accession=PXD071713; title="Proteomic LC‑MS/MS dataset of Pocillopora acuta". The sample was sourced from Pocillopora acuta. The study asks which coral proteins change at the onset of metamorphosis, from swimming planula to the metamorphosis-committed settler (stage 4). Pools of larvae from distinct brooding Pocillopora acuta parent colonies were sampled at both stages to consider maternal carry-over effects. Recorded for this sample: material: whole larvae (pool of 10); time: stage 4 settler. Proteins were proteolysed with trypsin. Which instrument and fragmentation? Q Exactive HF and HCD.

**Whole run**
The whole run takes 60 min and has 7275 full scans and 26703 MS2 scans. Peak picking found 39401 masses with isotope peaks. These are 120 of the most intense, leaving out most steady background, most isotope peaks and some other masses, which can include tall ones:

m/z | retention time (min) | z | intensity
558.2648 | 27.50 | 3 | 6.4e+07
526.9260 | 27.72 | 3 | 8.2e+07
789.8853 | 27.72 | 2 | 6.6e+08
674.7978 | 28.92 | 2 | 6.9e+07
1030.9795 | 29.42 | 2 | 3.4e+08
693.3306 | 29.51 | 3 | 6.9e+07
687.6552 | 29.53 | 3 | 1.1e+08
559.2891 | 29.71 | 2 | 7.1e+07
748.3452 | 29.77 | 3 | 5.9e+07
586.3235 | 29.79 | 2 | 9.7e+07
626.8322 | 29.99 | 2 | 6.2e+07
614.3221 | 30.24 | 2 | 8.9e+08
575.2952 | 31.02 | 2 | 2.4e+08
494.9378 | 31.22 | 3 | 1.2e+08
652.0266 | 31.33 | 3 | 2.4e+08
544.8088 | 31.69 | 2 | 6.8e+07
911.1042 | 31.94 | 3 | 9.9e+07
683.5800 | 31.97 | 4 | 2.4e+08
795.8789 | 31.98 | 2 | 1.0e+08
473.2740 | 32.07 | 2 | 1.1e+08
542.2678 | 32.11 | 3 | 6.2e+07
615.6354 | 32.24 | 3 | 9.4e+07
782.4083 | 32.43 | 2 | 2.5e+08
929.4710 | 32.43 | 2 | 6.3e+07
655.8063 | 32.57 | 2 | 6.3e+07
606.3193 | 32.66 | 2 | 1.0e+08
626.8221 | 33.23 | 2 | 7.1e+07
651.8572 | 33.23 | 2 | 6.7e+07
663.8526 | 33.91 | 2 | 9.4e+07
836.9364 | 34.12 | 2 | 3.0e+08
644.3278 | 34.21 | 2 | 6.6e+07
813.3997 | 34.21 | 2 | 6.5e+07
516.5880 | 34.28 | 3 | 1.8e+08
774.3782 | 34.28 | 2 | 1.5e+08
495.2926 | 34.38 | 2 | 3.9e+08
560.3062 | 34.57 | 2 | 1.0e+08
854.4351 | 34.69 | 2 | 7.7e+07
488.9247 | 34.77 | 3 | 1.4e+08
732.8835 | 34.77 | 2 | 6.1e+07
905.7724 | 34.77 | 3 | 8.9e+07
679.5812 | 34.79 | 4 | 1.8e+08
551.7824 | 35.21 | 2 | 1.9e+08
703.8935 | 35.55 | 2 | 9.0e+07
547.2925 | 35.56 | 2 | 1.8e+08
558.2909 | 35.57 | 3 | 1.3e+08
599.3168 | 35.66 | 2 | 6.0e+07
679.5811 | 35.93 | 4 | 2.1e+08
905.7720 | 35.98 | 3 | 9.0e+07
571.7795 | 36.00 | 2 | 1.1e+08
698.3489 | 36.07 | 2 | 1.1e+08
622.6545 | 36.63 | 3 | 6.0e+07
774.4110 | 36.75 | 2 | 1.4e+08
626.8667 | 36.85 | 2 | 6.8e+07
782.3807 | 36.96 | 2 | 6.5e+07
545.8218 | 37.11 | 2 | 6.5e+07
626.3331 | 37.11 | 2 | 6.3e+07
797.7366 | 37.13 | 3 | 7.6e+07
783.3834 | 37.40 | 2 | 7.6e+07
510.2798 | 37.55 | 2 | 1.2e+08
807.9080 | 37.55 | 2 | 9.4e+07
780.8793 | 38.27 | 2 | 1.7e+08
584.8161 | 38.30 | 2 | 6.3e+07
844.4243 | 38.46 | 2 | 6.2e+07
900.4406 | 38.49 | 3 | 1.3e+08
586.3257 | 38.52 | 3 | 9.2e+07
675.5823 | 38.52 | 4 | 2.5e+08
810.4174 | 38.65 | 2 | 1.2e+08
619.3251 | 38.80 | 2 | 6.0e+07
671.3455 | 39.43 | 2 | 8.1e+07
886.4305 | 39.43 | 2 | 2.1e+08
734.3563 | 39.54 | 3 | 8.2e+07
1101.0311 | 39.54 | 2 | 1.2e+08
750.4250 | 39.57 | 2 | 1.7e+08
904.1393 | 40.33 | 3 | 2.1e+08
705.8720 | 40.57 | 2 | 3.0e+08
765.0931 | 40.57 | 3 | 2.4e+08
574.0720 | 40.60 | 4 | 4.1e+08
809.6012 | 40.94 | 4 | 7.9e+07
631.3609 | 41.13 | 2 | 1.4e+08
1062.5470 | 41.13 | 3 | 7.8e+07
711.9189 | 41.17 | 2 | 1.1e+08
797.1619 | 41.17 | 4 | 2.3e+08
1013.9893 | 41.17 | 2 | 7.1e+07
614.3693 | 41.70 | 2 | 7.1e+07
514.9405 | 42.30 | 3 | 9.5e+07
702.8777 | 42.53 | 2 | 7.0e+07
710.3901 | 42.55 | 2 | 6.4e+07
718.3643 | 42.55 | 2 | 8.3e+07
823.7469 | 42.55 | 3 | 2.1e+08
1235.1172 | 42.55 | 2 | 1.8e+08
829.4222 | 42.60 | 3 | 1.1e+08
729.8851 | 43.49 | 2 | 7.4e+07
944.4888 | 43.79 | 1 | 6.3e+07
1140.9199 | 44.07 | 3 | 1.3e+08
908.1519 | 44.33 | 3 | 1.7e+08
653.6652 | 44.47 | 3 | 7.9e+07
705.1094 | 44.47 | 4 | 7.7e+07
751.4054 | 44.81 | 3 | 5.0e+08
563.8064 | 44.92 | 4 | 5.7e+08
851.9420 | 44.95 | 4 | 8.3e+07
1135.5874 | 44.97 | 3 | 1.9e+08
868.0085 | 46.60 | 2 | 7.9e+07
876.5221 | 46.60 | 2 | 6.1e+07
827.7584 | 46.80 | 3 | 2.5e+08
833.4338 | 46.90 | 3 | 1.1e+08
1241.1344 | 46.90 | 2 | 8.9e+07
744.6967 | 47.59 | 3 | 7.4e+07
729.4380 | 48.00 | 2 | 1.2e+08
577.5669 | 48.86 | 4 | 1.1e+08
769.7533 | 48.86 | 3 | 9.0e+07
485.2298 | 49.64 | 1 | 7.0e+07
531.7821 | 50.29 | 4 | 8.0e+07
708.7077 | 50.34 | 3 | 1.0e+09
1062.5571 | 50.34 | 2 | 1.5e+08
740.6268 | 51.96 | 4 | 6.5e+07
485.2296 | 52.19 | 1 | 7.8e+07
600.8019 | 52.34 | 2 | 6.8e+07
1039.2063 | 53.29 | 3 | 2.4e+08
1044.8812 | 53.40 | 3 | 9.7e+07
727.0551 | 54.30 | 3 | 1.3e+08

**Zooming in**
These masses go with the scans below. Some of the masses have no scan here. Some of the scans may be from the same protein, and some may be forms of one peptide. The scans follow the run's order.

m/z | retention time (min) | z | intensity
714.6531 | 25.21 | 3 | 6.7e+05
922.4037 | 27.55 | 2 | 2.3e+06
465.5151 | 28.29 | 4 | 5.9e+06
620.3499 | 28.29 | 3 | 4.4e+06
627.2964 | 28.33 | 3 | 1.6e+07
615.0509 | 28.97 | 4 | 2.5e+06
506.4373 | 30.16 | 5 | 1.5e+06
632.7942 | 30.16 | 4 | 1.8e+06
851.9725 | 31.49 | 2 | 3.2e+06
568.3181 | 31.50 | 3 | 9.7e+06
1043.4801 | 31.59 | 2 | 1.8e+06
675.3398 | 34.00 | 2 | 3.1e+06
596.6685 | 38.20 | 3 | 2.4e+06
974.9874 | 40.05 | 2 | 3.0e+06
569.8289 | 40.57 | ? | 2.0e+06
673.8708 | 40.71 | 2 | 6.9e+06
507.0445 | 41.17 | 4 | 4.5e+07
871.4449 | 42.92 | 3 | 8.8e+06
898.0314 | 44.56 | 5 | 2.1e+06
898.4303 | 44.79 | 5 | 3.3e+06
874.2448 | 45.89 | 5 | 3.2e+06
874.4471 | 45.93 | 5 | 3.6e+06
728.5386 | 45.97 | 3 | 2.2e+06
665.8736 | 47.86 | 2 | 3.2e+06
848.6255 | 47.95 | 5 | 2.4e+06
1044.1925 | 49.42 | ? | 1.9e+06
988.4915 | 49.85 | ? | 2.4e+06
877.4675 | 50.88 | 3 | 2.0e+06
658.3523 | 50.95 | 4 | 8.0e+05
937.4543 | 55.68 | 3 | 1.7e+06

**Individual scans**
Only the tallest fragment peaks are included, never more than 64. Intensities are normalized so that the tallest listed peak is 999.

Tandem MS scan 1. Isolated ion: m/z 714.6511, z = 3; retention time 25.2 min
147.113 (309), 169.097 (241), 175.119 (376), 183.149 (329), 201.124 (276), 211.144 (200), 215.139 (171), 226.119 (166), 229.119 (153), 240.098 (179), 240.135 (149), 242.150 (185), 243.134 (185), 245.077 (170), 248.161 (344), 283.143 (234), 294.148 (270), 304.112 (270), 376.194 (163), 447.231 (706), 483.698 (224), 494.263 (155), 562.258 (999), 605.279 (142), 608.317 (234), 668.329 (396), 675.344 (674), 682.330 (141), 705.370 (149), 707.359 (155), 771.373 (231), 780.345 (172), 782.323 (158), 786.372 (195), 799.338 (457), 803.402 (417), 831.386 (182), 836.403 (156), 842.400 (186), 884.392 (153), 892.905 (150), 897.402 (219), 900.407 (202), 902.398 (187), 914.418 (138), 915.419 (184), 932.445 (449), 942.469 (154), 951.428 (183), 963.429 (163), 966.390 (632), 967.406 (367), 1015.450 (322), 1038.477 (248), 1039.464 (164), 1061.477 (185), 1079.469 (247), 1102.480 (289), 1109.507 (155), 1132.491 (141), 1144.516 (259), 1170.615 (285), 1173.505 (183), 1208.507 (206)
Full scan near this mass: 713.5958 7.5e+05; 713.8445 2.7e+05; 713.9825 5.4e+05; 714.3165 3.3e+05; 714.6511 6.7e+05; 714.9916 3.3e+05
Fragment ions: y1 147.113, internal PAA 240.135, a2 283.143, y2 294.148, y4 494.263, y5 608.317, y6 771.373, b6-NH3 782.323, b6 799.338, y7 900.407, y16++ 915.419, y8 1015.450, b9 1038.477, y9 1102.480, y10-CH4SO 1109.507, y10 1173.505
Peptide: YFKDNMPAASDEYNSIM(ox)K with an M+2 precursor, probability 0.99

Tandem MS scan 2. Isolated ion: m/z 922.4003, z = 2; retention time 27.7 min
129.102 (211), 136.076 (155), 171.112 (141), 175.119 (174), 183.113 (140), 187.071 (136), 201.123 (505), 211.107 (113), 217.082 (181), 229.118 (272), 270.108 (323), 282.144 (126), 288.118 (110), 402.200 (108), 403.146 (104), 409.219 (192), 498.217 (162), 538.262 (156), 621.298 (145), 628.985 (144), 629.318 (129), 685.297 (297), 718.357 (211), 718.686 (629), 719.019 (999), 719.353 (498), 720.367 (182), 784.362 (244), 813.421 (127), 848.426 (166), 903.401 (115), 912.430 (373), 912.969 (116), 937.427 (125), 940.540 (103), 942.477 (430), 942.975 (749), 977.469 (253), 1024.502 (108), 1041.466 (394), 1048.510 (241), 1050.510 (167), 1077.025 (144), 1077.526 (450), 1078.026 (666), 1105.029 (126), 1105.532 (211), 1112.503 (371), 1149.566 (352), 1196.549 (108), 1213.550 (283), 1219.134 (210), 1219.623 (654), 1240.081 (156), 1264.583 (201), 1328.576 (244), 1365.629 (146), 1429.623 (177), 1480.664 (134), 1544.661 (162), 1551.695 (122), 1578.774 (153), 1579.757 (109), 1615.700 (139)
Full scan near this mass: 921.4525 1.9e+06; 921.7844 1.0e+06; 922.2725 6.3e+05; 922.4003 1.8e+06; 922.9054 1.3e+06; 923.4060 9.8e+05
Fragment ions: y1 175.119, a2 201.123, b2-H2O 211.107, b2 229.118, internal ADT-H2O 270.108, b3-H2O 282.144, internal ADT 288.118, internal ADTD 403.146, y3 409.219, b5-H2O 498.217, y4 538.262, y5-CH4SO 621.298, y5 685.297, y6-CH4SO 720.367, y6 784.362, y7-CH4SO 848.426, y7 912.430, y8-CH4SO 977.469, y8 1041.466, y9-CH4SO 1048.510, y9 1112.503, y10 1213.550, y11-CH4SO 1264.583, y11 1328.576, y12-CH4SO 1365.629, y12 1429.623, y13 1544.661, y14-CH4SO 1551.695, y14 1615.700
Peptide: EVADTDTAEQVM(ox)ESFR, probability 0.99

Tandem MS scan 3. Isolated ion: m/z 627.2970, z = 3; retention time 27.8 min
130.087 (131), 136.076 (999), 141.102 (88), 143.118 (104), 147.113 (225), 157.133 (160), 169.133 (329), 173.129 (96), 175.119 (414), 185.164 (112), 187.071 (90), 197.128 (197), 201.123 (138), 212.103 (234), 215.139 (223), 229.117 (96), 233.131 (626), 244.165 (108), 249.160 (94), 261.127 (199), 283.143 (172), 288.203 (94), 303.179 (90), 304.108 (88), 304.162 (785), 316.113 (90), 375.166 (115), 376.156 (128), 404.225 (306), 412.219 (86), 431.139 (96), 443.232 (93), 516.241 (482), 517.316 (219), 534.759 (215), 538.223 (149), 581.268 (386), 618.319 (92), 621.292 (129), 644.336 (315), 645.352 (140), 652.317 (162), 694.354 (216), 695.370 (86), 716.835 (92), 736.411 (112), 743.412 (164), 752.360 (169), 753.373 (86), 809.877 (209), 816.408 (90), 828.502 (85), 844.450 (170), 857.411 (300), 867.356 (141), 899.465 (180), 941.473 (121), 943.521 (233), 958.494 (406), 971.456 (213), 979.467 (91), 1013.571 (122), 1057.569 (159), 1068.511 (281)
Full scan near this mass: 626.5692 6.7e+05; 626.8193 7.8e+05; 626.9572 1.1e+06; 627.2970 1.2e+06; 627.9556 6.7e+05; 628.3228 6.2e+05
Fragment ions: y1 175.119, b2-CH4SO 197.128, a2 233.131, b2 261.127, y2 304.162, internal DAE 316.113, b3 376.156, internal DAED 431.139, y4 516.241, y5 644.336, y11++ 652.317, y12++ 716.835, y6 743.412, y13++ 752.360, y14++ 809.877, y7 844.450, y15-H2O++ 857.411, y8-NH3 941.473, y8 958.494, y9 1057.569
Peptide: M(ox)LDAEDMVNTVKPDER with an M+1 precursor, probability 0.90

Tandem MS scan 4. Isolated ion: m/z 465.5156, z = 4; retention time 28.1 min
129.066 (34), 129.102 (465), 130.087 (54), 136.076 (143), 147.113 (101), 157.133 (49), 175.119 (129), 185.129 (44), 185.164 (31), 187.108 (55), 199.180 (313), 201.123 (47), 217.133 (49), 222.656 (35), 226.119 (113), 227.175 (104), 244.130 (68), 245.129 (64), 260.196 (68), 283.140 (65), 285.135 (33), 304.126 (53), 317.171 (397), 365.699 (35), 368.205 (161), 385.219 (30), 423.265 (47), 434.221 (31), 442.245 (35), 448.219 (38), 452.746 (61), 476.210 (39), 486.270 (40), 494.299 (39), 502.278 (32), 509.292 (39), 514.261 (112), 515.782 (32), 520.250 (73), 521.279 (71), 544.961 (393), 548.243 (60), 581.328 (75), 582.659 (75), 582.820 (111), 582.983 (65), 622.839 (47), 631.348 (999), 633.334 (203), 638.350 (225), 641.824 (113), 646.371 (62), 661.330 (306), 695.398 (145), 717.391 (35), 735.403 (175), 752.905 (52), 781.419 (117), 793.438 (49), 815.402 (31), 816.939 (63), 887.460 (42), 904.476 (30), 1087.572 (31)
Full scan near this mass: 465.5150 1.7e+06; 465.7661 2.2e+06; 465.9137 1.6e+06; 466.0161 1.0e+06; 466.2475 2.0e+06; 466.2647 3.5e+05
Fragment ions: internal AG 129.066, internal LA-CO 157.133, y1 175.119, internal LA 185.129, a2 199.180, internal PF-CO 217.133, y3++ 222.656, b2 227.175, internal DK 244.130, internal PF 245.129, y7++ 452.746, y12+++ 502.278, y8++ 509.292, y13+++ 521.279, y14+++ 544.961, b6-NH3 581.328, y15+++ 582.659, y9++ 582.820, y10-NH3++ 622.839, y10++ 631.348, b7 695.398, y12++ 752.905, y13++ 781.419, y14++ 816.939, y7-NH3 887.460, y7 904.476
Peptide: ILAGDKPFITTEELRR, probability 0.99

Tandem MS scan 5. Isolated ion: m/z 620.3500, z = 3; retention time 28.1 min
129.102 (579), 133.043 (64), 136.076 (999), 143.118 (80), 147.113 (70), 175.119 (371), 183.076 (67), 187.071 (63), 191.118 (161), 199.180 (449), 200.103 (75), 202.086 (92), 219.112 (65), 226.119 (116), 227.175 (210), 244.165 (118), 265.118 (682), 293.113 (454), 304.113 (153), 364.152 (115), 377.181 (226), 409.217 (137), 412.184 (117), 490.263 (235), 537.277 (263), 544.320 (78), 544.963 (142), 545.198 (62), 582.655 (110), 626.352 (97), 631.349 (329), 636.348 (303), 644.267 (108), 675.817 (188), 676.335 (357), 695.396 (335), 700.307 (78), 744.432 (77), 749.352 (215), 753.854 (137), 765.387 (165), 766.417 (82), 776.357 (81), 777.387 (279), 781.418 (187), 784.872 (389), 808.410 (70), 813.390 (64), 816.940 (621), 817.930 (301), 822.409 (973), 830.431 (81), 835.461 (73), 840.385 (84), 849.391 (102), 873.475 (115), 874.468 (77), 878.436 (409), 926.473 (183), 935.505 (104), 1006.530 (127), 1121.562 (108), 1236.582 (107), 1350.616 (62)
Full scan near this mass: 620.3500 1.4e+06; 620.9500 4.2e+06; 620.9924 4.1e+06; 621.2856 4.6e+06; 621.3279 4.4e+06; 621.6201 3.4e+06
Same neutral mass as scan 4, at another charge and at about the same time. Shared peaks include that scan's b2, y1, y10++, y13++, y14++, y14+++ and y15+++.
Fragment ions: y1 175.119, a2 199.180, b2 227.175, y14+++ 544.963, y15+++ 582.655, y10++ 631.349, y13++ 781.418, y14++ 816.940, y15++ 873.475
Peptide: ILAGDKPFITTEELRR, probability 0.90

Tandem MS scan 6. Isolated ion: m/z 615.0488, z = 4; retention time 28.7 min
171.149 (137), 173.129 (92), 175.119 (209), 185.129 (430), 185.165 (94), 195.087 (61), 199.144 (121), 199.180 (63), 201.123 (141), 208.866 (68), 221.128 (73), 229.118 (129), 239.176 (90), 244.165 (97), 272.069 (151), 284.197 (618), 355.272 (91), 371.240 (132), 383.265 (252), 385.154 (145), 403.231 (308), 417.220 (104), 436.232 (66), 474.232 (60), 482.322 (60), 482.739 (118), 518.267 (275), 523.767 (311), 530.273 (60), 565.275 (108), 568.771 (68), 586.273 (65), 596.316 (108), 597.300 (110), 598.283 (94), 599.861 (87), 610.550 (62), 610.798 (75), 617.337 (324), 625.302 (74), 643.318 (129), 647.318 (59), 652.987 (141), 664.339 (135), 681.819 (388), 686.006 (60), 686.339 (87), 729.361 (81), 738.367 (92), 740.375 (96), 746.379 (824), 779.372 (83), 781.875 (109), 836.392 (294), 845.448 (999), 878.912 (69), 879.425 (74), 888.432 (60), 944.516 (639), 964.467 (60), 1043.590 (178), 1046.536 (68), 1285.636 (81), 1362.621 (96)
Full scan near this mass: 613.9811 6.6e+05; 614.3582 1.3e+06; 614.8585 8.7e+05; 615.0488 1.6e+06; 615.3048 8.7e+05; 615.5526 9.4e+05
Fragment ions: y1 175.119, b2-NH3 272.069, b3-NH3 385.154, y3 436.232, y8-NH3++ 474.232, y8++ 482.739, y4 565.275, y10++ 568.771, y16+++ 586.273, precursor-H2O++++ 610.550, precursor-NH3++++ 610.798, y5-NH3 647.318, y18+++ 652.987, y5 664.339, y12++ 681.819, y19+++ 686.006, y19+++ isotope 686.339, y13-H2O++ 729.361, y13++ 738.367, b7-H2O 740.375, y6 779.372, y14++ 781.875, y7 836.392, y16++ 878.912, b17-H2O++ 888.432, y8 964.467, y12 1362.621
Peptide: QC(cam)LVSLGHSLPEGDKGDVEFNR, probability 0.99
Apparently also in the isolation window: ALVVVEVTNQR/2 at m/z 614.36, with b2 185.129, b3 284.197, b4 383.265, y3 417.220, y4 518.267, y5 617.337, y6 746.379, y7 845.448, y8 944.516, y9 1043.590

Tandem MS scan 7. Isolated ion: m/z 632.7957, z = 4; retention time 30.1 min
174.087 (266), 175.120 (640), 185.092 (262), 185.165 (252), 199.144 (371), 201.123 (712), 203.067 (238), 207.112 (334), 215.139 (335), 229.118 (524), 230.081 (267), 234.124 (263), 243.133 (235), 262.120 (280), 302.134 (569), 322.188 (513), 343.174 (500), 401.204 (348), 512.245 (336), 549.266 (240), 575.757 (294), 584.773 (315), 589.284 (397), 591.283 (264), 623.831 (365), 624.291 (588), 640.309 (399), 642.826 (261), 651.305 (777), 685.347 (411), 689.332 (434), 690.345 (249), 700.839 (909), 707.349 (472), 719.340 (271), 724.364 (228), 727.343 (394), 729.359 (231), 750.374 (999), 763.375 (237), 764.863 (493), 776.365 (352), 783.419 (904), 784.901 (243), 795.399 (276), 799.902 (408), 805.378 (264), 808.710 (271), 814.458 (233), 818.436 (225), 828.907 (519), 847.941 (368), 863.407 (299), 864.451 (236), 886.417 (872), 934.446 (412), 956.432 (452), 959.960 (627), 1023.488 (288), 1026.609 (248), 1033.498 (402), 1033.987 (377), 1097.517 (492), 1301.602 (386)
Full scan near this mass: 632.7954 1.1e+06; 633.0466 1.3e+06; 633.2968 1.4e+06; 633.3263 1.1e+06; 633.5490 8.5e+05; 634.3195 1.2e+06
Fragment ions: a2 174.087, y1 175.120, y5+++ 229.118, y2 322.188, y5++ 343.174, y14+++ 591.283, y15+++ 640.309, y10++ 642.826, y5 685.347, y16+++ 689.332, y11++ 707.349, y17+++ 727.343, y12++ 764.863, y18+++ 776.365, y19+++ 805.378, y13++ 828.907, y14++ 886.417, y15++ 959.960, y16++ 1033.498
Peptide: NSFNFFDKDENSRLEPHEFR, probability 0.99

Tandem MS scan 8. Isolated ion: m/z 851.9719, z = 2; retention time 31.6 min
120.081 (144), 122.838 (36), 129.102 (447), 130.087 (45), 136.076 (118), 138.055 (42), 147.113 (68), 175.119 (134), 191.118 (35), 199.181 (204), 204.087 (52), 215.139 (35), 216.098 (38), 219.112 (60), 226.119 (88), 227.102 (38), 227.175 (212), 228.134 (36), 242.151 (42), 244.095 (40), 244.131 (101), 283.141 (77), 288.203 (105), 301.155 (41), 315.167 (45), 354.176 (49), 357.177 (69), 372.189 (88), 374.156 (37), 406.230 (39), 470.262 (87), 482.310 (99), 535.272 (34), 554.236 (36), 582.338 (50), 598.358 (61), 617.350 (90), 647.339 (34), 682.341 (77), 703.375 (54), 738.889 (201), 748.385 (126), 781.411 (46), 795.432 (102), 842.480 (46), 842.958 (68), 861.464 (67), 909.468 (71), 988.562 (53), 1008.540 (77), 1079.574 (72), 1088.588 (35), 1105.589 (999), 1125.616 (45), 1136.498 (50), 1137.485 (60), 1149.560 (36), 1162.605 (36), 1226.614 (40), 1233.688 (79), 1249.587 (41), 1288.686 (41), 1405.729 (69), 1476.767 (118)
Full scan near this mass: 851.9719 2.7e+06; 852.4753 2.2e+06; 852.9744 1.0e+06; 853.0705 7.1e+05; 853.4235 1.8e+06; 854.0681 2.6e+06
Against scan 5, the neutral mass is about 156.10 Da lighter. Recurring here: that scan's b2 and y1. Shifted by that mass, divided by the ion's charge: scan 5's y13++ to 703.375 (y12++ here), y14++ to 738.889 (y13++ here), y15++ to 795.432 (y14++ here).
Fragment ions: imm. F 120.081, y1 175.119, a2 199.181, internal IT 215.139, b2 227.175, internal LAG 242.151, internal AGD 244.095, internal DK 244.131, y2 288.203, internal LAGD 357.177, internal AGDK 372.189, b5 470.262, b6 598.358, y10++ 617.350, y5 647.339, y12++ 703.375, y13++ 738.889, y6 748.385, y14++ 795.432, b8 842.480, precursor-H2O++ 842.958, y7 861.464, y8 1008.540, y9 1105.589, y10 1233.688, y12 1405.729, y13 1476.767
Peptide: ILAGDKPFITTEELR, probability 0.99
Apparently also in the isolation window: NTVVYHFLNAPVTAR/2 at m/z 851.46, with b2 216.098, b3 315.167, y9 988.562, y10 1125.616, y11 1288.686

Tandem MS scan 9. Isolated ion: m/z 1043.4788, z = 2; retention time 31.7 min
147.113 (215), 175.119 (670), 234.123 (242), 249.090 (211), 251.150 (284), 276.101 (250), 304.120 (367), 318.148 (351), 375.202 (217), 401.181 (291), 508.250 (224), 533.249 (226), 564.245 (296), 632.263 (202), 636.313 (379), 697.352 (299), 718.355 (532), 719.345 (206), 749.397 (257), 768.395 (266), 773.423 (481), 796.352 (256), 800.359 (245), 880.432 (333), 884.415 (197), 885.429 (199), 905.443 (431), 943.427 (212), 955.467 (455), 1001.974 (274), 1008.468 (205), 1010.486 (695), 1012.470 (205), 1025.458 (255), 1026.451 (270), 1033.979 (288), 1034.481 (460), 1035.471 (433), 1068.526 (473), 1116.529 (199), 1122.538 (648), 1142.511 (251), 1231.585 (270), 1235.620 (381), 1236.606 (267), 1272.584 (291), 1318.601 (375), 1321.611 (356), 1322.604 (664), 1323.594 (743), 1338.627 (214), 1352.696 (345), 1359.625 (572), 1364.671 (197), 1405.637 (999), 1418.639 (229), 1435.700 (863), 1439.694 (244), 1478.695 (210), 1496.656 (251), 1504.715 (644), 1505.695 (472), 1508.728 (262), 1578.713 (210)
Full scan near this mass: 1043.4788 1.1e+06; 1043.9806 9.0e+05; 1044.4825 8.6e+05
Fragment ions: y1 147.113, b3 318.148, b4-H2O 401.181, y5-NH3 533.249, b5-H2O 564.245, y6 697.352, y7 768.395, y8 905.443, precursor-H2O++ 1034.481, y9 1068.526, y10 1231.585, b11 1318.601, y12 1405.637, y13 1504.715
Peptide: AVM(ox)TYVSSYYHAFTSSQK, probability 0.99
Apparently also in the isolation window: M(ox)QTNDDKINQMIQFADR/2 at m/z 1042.48, with y1 175.119, b2 276.101, y4 508.250, y5 636.313, y6 749.397, y7 880.432, y9 1122.538, y10 1235.620

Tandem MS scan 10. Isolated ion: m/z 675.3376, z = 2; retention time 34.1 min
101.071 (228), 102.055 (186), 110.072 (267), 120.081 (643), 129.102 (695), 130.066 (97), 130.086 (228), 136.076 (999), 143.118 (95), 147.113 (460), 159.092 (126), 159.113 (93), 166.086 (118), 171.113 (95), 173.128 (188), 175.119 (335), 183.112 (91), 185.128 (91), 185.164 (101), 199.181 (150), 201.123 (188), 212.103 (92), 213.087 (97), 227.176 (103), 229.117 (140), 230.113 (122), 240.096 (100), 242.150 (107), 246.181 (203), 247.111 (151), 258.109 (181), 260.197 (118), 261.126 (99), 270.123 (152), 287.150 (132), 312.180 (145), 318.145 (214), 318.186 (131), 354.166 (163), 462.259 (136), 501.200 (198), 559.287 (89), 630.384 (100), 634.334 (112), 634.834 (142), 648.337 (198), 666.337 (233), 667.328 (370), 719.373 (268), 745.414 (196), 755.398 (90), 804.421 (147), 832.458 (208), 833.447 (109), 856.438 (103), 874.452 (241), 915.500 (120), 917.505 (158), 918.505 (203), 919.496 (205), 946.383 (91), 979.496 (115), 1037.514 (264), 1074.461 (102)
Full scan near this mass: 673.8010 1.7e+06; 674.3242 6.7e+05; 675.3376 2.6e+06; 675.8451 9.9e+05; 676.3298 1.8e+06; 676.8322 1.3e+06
Fragment ions: a1 101.071, imm. E 102.055, y1-H2O 129.102, y1-NH3 130.086, y1 147.113, imm. W 159.092, a2 230.113, b2-H2O 240.096, y2 246.181, b2 258.109, b3-NH3 354.166, y4 462.259, b4-NH3 501.200, y5 648.337, precursor-H2O++ 666.337, y6 719.373, y7 832.458, y8-CH4SO 915.500, y8 979.496
Peptide: QEIM(ox)LAWSEVK, probability 0.90
Apparently also in the isolation window: QWYEDLEQIK/2 at m/z 676.33, with y2 260.197, y5 630.384, y6 745.414, y7 874.452, y8 1037.514

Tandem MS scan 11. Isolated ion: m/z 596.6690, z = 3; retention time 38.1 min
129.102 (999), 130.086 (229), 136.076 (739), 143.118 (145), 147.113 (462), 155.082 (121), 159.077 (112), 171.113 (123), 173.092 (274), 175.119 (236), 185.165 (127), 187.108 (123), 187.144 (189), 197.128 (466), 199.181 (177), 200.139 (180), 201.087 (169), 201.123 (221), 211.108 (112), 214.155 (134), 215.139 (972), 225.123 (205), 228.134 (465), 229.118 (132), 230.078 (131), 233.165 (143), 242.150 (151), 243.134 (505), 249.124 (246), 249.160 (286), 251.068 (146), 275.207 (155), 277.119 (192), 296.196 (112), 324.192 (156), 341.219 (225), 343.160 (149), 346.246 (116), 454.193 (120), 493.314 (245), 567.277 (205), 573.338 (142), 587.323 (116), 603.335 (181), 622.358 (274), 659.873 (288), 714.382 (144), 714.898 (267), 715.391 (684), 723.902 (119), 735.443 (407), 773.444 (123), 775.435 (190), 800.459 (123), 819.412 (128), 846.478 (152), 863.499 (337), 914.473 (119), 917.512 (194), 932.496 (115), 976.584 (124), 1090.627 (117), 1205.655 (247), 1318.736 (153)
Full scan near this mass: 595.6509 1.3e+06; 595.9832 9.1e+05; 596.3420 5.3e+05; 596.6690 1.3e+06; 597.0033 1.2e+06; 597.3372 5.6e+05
Fragment ions: y1-H2O 129.102, y1-NH3 130.086, y1 147.113, internal AK 200.139, internal LD-CO 201.123, internal QL-CO 214.155, a2 215.139, b2-H2O 225.123, internal VQ 228.134, internal LD 229.118, internal DN 230.078, internal QL 242.150, b2 243.134, internal EF-CO 249.124, y2 275.207, internal EF 277.119, b3-H2O 324.192, internal LVQ 341.219, internal LDN 343.160, y3 346.246, y4 493.314, y10++ 603.335, y5 622.358, y11++ 659.873, y12-H2O++ 714.898, y12-NH3++ 715.391, y12++ 723.902, y6 735.443, y13++ 773.444, y7-NH3 846.478, y7 863.499, y8 976.584, y9 1090.627, y10 1205.655, y11 1318.736
Peptide: ELVQLDNLQLEFAKK, probability 0.99

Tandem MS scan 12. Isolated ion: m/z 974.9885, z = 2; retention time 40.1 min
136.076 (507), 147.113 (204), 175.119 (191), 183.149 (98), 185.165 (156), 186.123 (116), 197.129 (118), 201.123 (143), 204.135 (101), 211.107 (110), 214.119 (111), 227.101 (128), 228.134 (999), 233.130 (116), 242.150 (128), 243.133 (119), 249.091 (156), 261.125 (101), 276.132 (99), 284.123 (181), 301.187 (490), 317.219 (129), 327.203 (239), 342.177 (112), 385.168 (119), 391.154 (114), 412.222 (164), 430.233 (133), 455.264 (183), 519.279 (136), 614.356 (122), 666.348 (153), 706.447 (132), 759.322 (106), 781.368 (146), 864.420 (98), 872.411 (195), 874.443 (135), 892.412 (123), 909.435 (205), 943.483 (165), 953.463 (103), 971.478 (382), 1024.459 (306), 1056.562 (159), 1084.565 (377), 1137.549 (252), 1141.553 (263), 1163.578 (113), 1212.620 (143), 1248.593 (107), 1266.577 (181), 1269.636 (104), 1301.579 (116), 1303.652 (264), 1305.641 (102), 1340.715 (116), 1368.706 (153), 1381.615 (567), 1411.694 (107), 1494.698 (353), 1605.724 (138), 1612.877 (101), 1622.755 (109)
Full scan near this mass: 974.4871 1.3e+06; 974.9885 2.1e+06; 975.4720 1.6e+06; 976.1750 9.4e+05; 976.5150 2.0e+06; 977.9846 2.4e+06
Fragment ions: y1 147.113, b2-NH3 211.107, b2 228.134, y3 317.219, b3 327.203, internal NVQ 342.177, b4 455.264, y5 519.279, y6 666.348, y7 781.368, y8-NH3 892.412, y8 909.435, y9 1024.459, y10 1137.549, y11 1266.577, y12 1381.615, y13 1494.698, y14-NH3 1605.724, y14 1622.755
Peptide: INVQIDEIDQDFSDGLK, probability 0.90

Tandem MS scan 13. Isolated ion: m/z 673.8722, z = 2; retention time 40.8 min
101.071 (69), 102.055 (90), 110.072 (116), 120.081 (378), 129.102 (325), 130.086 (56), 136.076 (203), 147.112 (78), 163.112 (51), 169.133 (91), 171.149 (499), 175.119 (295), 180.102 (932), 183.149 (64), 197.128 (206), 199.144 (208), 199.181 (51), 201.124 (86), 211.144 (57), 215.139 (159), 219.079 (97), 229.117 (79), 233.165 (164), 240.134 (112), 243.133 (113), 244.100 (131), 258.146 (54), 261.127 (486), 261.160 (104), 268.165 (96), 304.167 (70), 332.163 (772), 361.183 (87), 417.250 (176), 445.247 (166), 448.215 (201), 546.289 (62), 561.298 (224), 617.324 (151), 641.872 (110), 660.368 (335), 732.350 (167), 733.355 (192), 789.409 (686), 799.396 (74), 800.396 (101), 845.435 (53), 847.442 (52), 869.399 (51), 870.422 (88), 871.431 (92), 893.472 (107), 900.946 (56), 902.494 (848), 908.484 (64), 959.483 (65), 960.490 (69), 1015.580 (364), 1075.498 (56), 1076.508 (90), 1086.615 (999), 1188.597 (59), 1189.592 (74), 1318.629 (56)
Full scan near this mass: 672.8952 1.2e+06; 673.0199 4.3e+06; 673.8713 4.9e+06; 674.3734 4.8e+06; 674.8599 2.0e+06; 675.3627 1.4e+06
Fragment ions: imm. E 102.055, y1 175.119, b2-CH4SO 197.128, internal IS 201.124, internal LE-CO 215.139, internal M(ox)A 219.079, internal EV 229.117, internal ISG-H2O 240.134, internal LE 243.133, internal ISG 258.146, b2 261.127, b3-CH4SO 268.165, b3 332.163, y3 361.183, a4 417.250, b4 445.247, y4 448.215, y5 561.298, y11++ 617.324, precursor-CH4SO++ 641.872, y6 660.368, y7 789.409, y8 902.494, y9 1015.580, y10 1086.615
Peptide: LM(ox)ALLEVISGER, probability 0.99

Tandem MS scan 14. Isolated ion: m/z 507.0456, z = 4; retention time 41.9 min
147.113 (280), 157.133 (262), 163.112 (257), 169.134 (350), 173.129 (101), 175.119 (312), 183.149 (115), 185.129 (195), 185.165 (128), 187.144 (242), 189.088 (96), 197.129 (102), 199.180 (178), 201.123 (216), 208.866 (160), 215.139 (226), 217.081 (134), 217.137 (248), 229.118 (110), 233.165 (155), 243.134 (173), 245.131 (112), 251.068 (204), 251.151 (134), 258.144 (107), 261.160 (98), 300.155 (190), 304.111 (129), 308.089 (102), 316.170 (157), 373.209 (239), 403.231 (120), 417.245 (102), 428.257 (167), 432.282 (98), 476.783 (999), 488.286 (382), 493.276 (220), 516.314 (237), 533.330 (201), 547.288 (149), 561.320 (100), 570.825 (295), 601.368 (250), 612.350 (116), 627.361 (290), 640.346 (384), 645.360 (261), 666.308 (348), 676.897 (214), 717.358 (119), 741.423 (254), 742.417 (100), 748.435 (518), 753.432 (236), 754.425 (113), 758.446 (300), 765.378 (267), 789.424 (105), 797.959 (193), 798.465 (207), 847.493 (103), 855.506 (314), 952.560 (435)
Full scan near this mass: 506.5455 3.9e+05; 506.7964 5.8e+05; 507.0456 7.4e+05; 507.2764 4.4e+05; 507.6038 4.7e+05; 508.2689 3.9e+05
Fragment ions: y1 147.113, a2 217.137, b2 245.131, y4++ 251.151, y2-H2O 258.144, b3 316.170, y3 373.209, y10++ 570.825, y11++ 627.361, y12++ 676.897, y13++ 741.423, b14-NH3++ 753.432, y14++ 797.959, y14++ isotope 798.465, b9-H2O 952.560
Peptide: LMALLEVISGERLPKPEK with an M+2 precursor, probability 0.99

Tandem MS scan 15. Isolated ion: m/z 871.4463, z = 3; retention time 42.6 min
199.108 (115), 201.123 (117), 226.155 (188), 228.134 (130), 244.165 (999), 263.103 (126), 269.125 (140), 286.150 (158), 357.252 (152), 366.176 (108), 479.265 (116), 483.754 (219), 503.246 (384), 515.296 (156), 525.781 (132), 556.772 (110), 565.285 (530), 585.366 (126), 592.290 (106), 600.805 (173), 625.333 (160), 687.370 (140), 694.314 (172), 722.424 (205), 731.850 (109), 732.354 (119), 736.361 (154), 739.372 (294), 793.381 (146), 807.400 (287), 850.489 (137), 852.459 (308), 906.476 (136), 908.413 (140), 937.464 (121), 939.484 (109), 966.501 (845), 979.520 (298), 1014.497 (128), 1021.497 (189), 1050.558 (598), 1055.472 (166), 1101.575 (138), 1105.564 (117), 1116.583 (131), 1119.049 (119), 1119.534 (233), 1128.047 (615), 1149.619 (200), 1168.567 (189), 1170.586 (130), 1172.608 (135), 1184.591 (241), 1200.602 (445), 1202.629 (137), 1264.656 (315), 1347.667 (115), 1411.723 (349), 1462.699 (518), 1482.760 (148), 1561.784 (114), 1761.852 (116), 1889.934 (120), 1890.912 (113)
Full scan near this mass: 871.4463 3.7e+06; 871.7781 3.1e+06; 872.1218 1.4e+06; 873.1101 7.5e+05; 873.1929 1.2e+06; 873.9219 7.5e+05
Fragment ions: y2-H2O 226.155, internal NL 228.134, y2 244.165, internal FD 263.103, b2-NH3 269.125, b2 286.150, y3 357.252, b3-NH3 366.176, b4-NH3 479.265, b8++ 483.754, b9-NH3++ 556.772, b9++ 565.285, y5 585.366, b10-NH3++ 592.290, b10++ 600.805, b5 625.333, y6 722.424, b12++ 731.850, b12++ isotope 732.354, b6 739.372, b7 852.459, b8 966.501, b19-H2O++ 1119.049, b19-NH3++ 1119.534, b19++ 1128.047, a10 1172.608, b20++ 1184.591, b10 1200.602, b11 1347.667, b12 1462.699, b13 1561.784, b15 1761.852, b16 1889.934
Peptide: ERPLENLNYAFDVAEKHLDIPK with an M+1 precursor, probability 0.75

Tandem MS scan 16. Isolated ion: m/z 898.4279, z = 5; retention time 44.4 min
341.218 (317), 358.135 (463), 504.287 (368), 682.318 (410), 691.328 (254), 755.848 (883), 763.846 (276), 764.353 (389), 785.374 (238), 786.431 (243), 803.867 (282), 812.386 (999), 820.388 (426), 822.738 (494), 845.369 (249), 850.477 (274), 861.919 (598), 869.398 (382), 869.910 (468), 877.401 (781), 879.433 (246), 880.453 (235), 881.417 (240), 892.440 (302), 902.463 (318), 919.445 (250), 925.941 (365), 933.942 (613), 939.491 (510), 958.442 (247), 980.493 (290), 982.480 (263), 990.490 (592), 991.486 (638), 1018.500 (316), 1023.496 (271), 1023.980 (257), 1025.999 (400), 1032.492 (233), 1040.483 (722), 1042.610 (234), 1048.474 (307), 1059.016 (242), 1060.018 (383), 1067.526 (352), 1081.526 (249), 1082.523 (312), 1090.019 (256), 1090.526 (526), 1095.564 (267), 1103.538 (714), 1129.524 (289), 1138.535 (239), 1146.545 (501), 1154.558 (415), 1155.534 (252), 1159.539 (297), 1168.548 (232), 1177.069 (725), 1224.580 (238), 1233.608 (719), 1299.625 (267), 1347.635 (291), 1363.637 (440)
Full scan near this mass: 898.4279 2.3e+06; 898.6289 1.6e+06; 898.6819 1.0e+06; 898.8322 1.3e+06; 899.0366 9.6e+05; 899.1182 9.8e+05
Fragment ions: internal NQD 358.135, y11++ 682.318, b12++ 691.328, b13++ 755.848, y13++ 803.867, b14++ 812.386, b15++ 861.919, y14++ 877.401, y7-H2O 881.417, y15++ 933.942, y16++ 990.490, y17++ 1025.999, b18++ 1040.483, b19-NH3++ 1081.526, b19++ 1090.019, y18++ 1090.526, y9 1129.524, y19++ 1154.558, y11 1363.637
Peptide: DVTSHKPQMDELELVNQDVQEALIFENPHTEYTM(ox)EALR with an M+2 precursor, probability 0.80; DVTSHKPQMDELELVN(deam)QDVQEALIFENPHTEYTM(ox)EALR with an M+1 precursor, probability 0.05
A deamidated peptide is hard to tell from a heavier isotope of the unmodified one.

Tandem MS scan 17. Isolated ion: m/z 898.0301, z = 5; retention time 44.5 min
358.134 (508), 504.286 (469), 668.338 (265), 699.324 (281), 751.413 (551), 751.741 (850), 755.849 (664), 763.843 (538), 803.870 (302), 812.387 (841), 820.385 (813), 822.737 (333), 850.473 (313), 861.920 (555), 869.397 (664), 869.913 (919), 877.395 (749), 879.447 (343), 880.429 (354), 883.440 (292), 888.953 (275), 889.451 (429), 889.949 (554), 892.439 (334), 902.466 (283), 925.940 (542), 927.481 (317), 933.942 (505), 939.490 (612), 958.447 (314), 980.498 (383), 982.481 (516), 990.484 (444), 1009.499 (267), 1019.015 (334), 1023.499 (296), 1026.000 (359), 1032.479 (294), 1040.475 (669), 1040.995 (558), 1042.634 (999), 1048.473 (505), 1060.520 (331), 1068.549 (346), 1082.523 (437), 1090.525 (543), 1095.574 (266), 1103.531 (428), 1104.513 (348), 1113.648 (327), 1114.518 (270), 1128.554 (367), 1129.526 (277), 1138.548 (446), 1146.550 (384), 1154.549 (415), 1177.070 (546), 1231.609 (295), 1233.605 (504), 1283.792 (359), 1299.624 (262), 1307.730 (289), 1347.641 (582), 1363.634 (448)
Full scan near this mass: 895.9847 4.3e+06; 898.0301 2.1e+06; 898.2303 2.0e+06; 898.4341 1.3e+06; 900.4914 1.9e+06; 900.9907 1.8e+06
Fragment ions: internal NQD 358.134, b6 668.338, b12++ 699.324, b13++ 763.843, b14++ 820.385, y14++ 869.397, b15++ 869.913, y7 883.440, y15++ 925.940, y16++ 982.481, y17-NH3++ 1009.499, b9 1040.475, b18++ 1048.473, y18++ 1082.523, y19++ 1146.550, y11 1347.641
Peptide: DVTSHKPQM(ox)DELELVNQDVQEALIFENPHTEYTMEALR, probability 0.60; DVTSHKPQMDELELVNQDVQEALIFENPHTEYTM(ox)EALR, probability 0.30
Too few site-determining ions to place the modification firmly.

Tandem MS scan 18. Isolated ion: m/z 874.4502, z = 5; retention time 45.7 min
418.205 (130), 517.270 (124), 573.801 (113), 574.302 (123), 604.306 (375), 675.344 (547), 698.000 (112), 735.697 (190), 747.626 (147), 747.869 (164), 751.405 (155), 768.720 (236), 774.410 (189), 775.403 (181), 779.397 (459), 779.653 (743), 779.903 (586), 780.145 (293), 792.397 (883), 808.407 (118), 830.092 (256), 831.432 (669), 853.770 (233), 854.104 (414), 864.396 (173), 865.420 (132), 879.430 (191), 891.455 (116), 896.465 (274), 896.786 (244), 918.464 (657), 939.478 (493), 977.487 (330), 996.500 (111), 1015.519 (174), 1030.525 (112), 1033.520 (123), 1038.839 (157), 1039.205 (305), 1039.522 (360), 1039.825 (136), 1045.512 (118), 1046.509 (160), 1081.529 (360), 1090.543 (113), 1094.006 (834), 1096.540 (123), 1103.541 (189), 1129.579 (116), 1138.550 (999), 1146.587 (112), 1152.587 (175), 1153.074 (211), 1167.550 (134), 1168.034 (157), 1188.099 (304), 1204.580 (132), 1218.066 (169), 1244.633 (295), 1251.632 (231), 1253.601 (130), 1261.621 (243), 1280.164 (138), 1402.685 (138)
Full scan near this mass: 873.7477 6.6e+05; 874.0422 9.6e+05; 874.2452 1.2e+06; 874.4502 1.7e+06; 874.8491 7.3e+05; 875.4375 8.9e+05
Fragment ions: y3 418.205, y4 517.270, y5 604.306, y6 675.344, b18+++ 698.000, b19+++ 735.697, b20+++ 768.720, y7 774.410, y15++ 775.403, b21+++ 792.397, b22+++ 830.092, y8 831.432, b23+++ 853.770, b23+++ isotope 854.104, b24+++ 896.465, y9 918.464, y18++ 939.478, y10 1081.529, y11 1138.550, b21++ 1188.099, b22++ 1244.633, y12 1251.632, b23++ 1280.164
Peptide: KHEAFESDLAAHQDRVEQIVAIAQELNALGYSGVASVNER with an M+3 precursor, probability 0.85

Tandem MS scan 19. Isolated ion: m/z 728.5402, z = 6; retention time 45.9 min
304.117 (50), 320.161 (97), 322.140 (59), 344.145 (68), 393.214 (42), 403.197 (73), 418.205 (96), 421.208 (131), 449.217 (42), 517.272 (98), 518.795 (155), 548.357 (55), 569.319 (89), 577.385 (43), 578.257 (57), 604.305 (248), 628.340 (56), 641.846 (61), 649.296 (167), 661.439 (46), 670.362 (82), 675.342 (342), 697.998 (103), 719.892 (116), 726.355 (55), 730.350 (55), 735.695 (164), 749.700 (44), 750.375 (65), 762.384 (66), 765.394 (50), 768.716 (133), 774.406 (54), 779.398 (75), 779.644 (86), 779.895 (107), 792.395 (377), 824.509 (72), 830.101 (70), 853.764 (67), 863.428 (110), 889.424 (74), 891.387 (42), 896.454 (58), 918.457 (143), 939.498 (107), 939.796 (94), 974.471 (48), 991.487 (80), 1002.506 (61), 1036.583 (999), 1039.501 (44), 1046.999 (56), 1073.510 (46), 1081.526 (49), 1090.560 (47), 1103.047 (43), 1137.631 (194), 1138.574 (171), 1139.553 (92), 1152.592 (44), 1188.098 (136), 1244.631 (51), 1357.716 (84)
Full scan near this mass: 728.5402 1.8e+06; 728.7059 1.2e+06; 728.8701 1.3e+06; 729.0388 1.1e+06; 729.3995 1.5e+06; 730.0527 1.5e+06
Fragment ions: y3 418.205, internal LGYS 421.208, b4-NH3 449.217, y4 517.272, y5 604.305, y6 675.342, b18+++ 697.998, b19+++ 735.695, b20+++ 768.716, y7 774.406, b21+++ 792.395, b23+++ 853.764, b24+++ 896.454, y9 918.457, y10 1081.526, b19++ 1103.047, b21++ 1188.098, b22++ 1244.631
Peptide: KHEAFESDLAAHQDRVEQIVAIAQELNALGYSGVASVNER with an M+1 precursor, probability 0.80; KHEAFESDLAAHQDRVEQIVAIAQELN(deam)ALGYSGVASVNER, probability 0.05
A deamidated peptide is hard to tell from a heavier isotope of the unmodified one.

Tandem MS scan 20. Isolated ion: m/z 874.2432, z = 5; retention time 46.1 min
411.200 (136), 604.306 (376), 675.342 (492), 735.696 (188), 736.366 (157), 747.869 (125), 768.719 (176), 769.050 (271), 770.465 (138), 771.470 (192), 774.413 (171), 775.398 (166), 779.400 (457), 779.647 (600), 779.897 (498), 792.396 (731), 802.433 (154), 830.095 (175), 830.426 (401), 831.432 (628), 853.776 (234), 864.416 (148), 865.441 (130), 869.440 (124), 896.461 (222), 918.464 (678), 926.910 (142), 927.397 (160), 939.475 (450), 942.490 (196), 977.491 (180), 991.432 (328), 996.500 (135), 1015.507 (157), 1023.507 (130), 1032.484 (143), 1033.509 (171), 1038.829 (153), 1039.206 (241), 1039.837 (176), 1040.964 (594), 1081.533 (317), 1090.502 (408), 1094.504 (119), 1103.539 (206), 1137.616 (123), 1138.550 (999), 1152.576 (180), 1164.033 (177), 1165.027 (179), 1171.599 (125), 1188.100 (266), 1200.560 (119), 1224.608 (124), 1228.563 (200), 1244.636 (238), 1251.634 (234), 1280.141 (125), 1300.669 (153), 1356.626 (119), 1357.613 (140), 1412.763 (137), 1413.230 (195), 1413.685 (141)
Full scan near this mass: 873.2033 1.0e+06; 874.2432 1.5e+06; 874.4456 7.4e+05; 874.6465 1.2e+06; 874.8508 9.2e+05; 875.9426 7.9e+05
Fragment ions: y5 604.306, y6 675.342, b19+++ 735.696, b20+++ 768.719, b20+++ isotope 769.050, y7 774.413, y15++ 775.398, b21+++ 792.396, b22+++ 830.095, b22+++ isotope 830.426, y8 831.432, b23+++ 853.776, b24+++ 896.461, y9 918.464, b8-NH3 927.397, y18++ 939.475, y10 1081.533, y22++ 1137.616, y11 1138.550, b20++ 1152.576, b21++ 1188.100, b22++ 1244.636, y12 1251.634, b23++ 1280.141, y36+++ 1300.669
Peptide: KHEAFESDLAAHQDRVEQIVAIAQELNALGYSGVASVNER with an M+2 precursor, probability 0.85

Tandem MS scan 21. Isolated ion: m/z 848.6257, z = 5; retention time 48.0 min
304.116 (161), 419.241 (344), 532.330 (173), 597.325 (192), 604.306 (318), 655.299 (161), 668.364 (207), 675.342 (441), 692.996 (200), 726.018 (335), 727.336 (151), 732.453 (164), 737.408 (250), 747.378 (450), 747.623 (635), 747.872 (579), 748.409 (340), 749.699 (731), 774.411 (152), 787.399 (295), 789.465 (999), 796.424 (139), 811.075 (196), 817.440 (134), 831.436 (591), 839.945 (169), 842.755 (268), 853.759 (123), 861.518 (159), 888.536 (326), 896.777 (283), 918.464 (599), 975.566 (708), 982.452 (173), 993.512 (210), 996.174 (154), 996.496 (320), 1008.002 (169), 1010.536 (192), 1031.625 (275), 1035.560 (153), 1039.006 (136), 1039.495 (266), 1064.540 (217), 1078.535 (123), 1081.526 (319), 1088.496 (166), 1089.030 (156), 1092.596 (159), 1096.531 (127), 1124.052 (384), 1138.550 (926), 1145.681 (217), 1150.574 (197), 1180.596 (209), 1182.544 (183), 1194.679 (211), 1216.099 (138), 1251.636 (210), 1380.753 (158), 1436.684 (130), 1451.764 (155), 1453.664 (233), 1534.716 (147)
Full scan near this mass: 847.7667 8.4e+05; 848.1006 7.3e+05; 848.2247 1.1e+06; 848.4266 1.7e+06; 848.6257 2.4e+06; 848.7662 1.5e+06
Fragment ions: y5 604.306, b17+++ 655.299, y6 675.342, b18+++ 692.996, b19+++ 726.018, b20+++ 749.699, y7 774.411, b21+++ 787.399, b22+++ 811.075, y8 831.436, b23+++ 853.759, b24+++ 896.777, y9 918.464, b17++ 982.452, b27+++ 996.174, y28+++ 1010.536, b18++ 1039.006, y10 1081.526, b20++ 1124.052, y11 1138.550, b21++ 1180.596, b22++ 1216.099, y12 1251.636
Peptide: HEAFESDLAAHQDRVEQIVAIAQELNALGYSGVASVNER with an M+2 precursor, probability 0.80; HEAFESDLAAHQDRVEQIVAIAQELN(deam)ALGYSGVASVNER with an M+1 precursor, probability 0.05
A deamidated peptide is hard to tell from a heavier isotope of the unmodified one.

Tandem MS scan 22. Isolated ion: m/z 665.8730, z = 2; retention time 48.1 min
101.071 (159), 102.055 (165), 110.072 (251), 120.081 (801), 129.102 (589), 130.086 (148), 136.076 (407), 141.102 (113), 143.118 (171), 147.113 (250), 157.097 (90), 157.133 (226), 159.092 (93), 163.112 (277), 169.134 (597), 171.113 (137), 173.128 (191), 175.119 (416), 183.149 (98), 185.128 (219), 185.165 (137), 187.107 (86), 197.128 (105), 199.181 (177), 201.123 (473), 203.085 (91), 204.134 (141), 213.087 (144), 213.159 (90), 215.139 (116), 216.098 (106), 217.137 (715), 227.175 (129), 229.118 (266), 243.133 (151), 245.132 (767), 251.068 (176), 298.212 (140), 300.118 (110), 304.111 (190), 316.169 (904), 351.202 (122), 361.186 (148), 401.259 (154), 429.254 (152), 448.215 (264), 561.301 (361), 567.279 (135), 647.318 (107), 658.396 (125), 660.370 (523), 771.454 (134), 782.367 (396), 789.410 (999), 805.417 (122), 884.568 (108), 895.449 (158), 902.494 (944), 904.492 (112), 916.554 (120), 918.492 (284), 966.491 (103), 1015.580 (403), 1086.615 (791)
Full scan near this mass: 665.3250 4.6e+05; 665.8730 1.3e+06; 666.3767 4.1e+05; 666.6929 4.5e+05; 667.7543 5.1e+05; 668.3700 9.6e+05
Against scan 13, the neutral mass is about 16.00 Da lighter. Shared peaks include that scan's y3, y4, y5, y6, y7, y8, y9 and y10. Shifted by that mass: scan 13's b2 to 245.132, b3 to 316.169, b4 to 429.254.
Fragment ions: imm. E 102.055, internal AL-CO 157.133, internal IS-CO 173.128, y1 175.119, internal AL 185.128, internal VI-CO 185.165, internal LL-CO 199.181, internal IS 201.123, internal MA 203.085, internal VI 213.159, internal LE-CO 215.139, a2 217.137, internal LL 227.175, internal LE 243.133, b2 245.132, internal ALL 298.212, b3 316.169, y3 361.186, a4 401.259, b4 429.254, y4 448.215, y5 561.301, y6 660.370, y7 789.410, y8 902.494, y9 1015.580, y10 1086.615
Peptide: LMALLEVISGER, probability 0.99
Apparently also in the isolation window: DLDKVSFLLAISQTDFGK/3 at m/z 666.35, with y1 147.113, y2 204.134, b2 229.118, y3 351.202, y5 567.279, y7 782.367, y8 895.449, b8 918.492, y9 966.491

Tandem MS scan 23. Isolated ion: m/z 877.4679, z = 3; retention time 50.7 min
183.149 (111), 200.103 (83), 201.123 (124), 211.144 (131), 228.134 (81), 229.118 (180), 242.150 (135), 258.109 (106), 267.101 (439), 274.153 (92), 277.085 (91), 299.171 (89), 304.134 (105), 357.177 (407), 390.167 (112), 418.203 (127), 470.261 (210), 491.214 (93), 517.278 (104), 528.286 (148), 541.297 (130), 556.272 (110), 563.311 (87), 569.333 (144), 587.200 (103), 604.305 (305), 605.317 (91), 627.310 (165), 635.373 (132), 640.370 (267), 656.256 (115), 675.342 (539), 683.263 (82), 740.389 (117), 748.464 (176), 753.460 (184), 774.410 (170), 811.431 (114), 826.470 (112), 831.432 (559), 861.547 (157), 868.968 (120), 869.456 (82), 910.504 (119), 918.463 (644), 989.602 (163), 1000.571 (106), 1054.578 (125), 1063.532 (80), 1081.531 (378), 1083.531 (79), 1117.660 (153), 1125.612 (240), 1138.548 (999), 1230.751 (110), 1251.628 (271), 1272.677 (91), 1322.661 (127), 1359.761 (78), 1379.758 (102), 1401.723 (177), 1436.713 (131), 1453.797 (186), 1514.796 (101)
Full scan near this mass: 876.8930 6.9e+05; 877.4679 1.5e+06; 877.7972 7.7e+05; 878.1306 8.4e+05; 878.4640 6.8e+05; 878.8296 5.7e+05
Fragment ions: internal AQ 200.103, a2 201.123, internal LN 228.134, b2 229.118, internal QI 242.150, internal EQ 258.109, internal LNA 299.171, b3 357.177, y3 418.203, b4 470.261, y4 517.278, b5 569.333, y5 604.305, b6 640.370, y6 675.342, y7 774.410, y8 831.432, y9 918.463, y10 1081.531, y11 1138.548, y12 1251.628, y13 1322.661, b13 1379.758, y14 1436.713
Peptide: VEQIVAIAQELNALGYSGVASVNER, probability 0.99
Apparently also in the isolation window: KLAGVDLEIDAFELQQILSTATKK/3 at m/z 877.82, with y6 635.373, b8 826.470, y9 989.602, b10 1054.578, y10 1117.660, b11 1125.612, b12 1272.677, b13 1401.723

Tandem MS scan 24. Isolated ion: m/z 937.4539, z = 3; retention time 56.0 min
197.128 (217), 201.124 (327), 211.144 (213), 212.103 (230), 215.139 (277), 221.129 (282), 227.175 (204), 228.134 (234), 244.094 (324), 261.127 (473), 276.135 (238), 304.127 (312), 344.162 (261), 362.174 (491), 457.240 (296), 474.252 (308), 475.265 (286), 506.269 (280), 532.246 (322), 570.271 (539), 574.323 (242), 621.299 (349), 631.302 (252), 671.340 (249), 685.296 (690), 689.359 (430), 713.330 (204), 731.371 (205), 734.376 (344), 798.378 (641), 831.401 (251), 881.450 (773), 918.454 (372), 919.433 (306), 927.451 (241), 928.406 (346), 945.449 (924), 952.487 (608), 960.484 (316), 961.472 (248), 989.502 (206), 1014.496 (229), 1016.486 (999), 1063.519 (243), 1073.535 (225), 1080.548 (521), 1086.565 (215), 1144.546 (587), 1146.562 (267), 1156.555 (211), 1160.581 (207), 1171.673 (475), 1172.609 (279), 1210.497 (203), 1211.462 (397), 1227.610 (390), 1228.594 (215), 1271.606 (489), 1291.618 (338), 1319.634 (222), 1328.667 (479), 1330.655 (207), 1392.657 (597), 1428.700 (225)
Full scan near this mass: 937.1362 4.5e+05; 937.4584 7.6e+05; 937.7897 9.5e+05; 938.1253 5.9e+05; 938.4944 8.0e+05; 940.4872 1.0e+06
Fragment ions: b2-CH4SO 197.128, internal VT 201.124, y3++ 212.103, internal TI 215.139, b2 261.127, internal FQ 276.135, b3-H2O 344.162, b3 362.174, b4-H2O 457.240, b4 475.265, y4-CH4SO 506.269, y4 570.271, b5 574.323, y5-CH4SO 621.299, b6-H2O 671.340, y5 685.296, b6 689.359, y6 798.378, y7-CH4SO 881.450, y7-H2O 927.451, y7-NH3 928.406, y7 945.449, y8-CH4SO 952.487, b9 1014.496, y8 1016.486, y9-CH4SO 1080.548, y9 1144.546, y10-CH4SO 1227.610, y10 1291.618, b12 1319.634, y11-CH4SO 1328.667, y11 1392.657
Peptide: LM(ox)TIVDPNNTGFVTFQAFLDFM(ox)TR, probability 0.99

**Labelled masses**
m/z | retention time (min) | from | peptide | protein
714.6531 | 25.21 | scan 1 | YFKDNMPAASDEYNSIM(ox)K with an M+2 precursor | Alpha-actinin (A0A3M6U9E3)
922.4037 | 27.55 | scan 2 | EVADTDTAEQVM(ox)ESFR | Alpha-actinin (A0A3M6U9E3)
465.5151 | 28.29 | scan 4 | ILAGDKPFITTEELRR | Alpha-actinin (A0A3M6U9E3)
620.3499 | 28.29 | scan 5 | ILAGDKPFITTEELRR | Alpha-actinin (A0A3M6U9E3)
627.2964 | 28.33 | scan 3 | M(ox)LDAEDMVNTVKPDER with an M+1 precursor | Alpha-actinin (A0A3M6U9E3)
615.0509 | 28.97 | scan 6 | QC(cam)LVSLGHSLPEGDKGDVEFNR | Alpha-actinin (A0A3M6U9E3)
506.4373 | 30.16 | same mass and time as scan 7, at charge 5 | NSFNFFDKDENSRLEPHEFR | Alpha-actinin (A0A3M6U9E3)
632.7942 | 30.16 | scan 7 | NSFNFFDKDENSRLEPHEFR | Alpha-actinin (A0A3M6U9E3)
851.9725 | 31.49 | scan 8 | ILAGDKPFITTEELR | Alpha-actinin (A0A3M6U9E3)
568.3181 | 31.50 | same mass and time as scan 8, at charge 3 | ILAGDKPFITTEELR | Alpha-actinin (A0A3M6U9E3)
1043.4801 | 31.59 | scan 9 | AVM(ox)TYVSSYYHAFTSSQK | Alpha-actinin (A0A3M6U9E3)
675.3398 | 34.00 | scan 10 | QEIM(ox)LAWSEVK | Alpha-actinin (A0A3M6U9E3)
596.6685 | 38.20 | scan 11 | ELVQLDNLQLEFAKK | Alpha-actinin (A0A3M6U9E3)
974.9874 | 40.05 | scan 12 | INVQIDEIDQDFSDGLK | Alpha-actinin (A0A3M6U9E3)
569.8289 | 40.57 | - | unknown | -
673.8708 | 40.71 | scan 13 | LM(ox)ALLEVISGER | Alpha-actinin (A0A3M6U9E3)
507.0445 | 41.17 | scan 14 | LMALLEVISGERLPKPEK with an M+2 precursor | Alpha-actinin (A0A3M6U9E3)
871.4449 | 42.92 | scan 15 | ERPLENLNYAFDVAEKHLDIPK with an M+1 precursor (uncertain) | Alpha-actinin (A0A3M6U9E3), if the peptide is right
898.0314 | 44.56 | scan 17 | DVTSHKPQM(ox)DELELVNQDVQEALIFENPHTEYTMEALR (site uncertain) | Alpha-actinin (A0A3M6U9E3)
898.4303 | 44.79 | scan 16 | DVTSHKPQMDELELVNQDVQEALIFENPHTEYTM(ox)EALR with an M+2 precursor (uncertain) | Alpha-actinin (A0A3M6U9E3)
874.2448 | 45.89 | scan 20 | KHEAFESDLAAHQDRVEQIVAIAQELNALGYSGVASVNER with an M+2 precursor | Alpha-actinin (A0A3M6U9E3)
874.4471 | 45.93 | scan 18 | KHEAFESDLAAHQDRVEQIVAIAQELNALGYSGVASVNER with an M+3 precursor | Alpha-actinin (A0A3M6U9E3)
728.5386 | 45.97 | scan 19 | KHEAFESDLAAHQDRVEQIVAIAQELNALGYSGVASVNER with an M+1 precursor (uncertain) | Alpha-actinin (A0A3M6U9E3)
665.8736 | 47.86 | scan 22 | LMALLEVISGER | Alpha-actinin (A0A3M6U9E3)
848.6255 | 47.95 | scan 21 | HEAFESDLAAHQDRVEQIVAIAQELNALGYSGVASVNER with an M+2 precursor (uncertain) | Alpha-actinin (A0A3M6U9E3)
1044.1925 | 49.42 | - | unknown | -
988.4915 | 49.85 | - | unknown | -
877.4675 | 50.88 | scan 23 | VEQIVAIAQELNALGYSGVASVNER | Alpha-actinin (A0A3M6U9E3)
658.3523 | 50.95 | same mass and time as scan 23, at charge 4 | VEQIVAIAQELNALGYSGVASVNER | Alpha-actinin (A0A3M6U9E3)
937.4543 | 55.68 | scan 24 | LM(ox)TIVDPNNTGFVTFQAFLDFM(ox)TR | Alpha-actinin (A0A3M6U9E3)

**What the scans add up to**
- Scans 1, 2, 3, 4, 5, 6, 7, 8, 9, 10, 11, 12, 13, 14, 16, 17, 18, 19, 20, 21, 22, 23 and 24: 18 peptides of Alpha-actinin (pdam_00002880, A0A3M6U9E3, Pocillopora damicornis). These scans cover residues 45-79, 218-251, 364-403, 431-445, 481-498, 519-529, 598-635 and 674-771 of its 813 residues. Scan 15 may belong here too.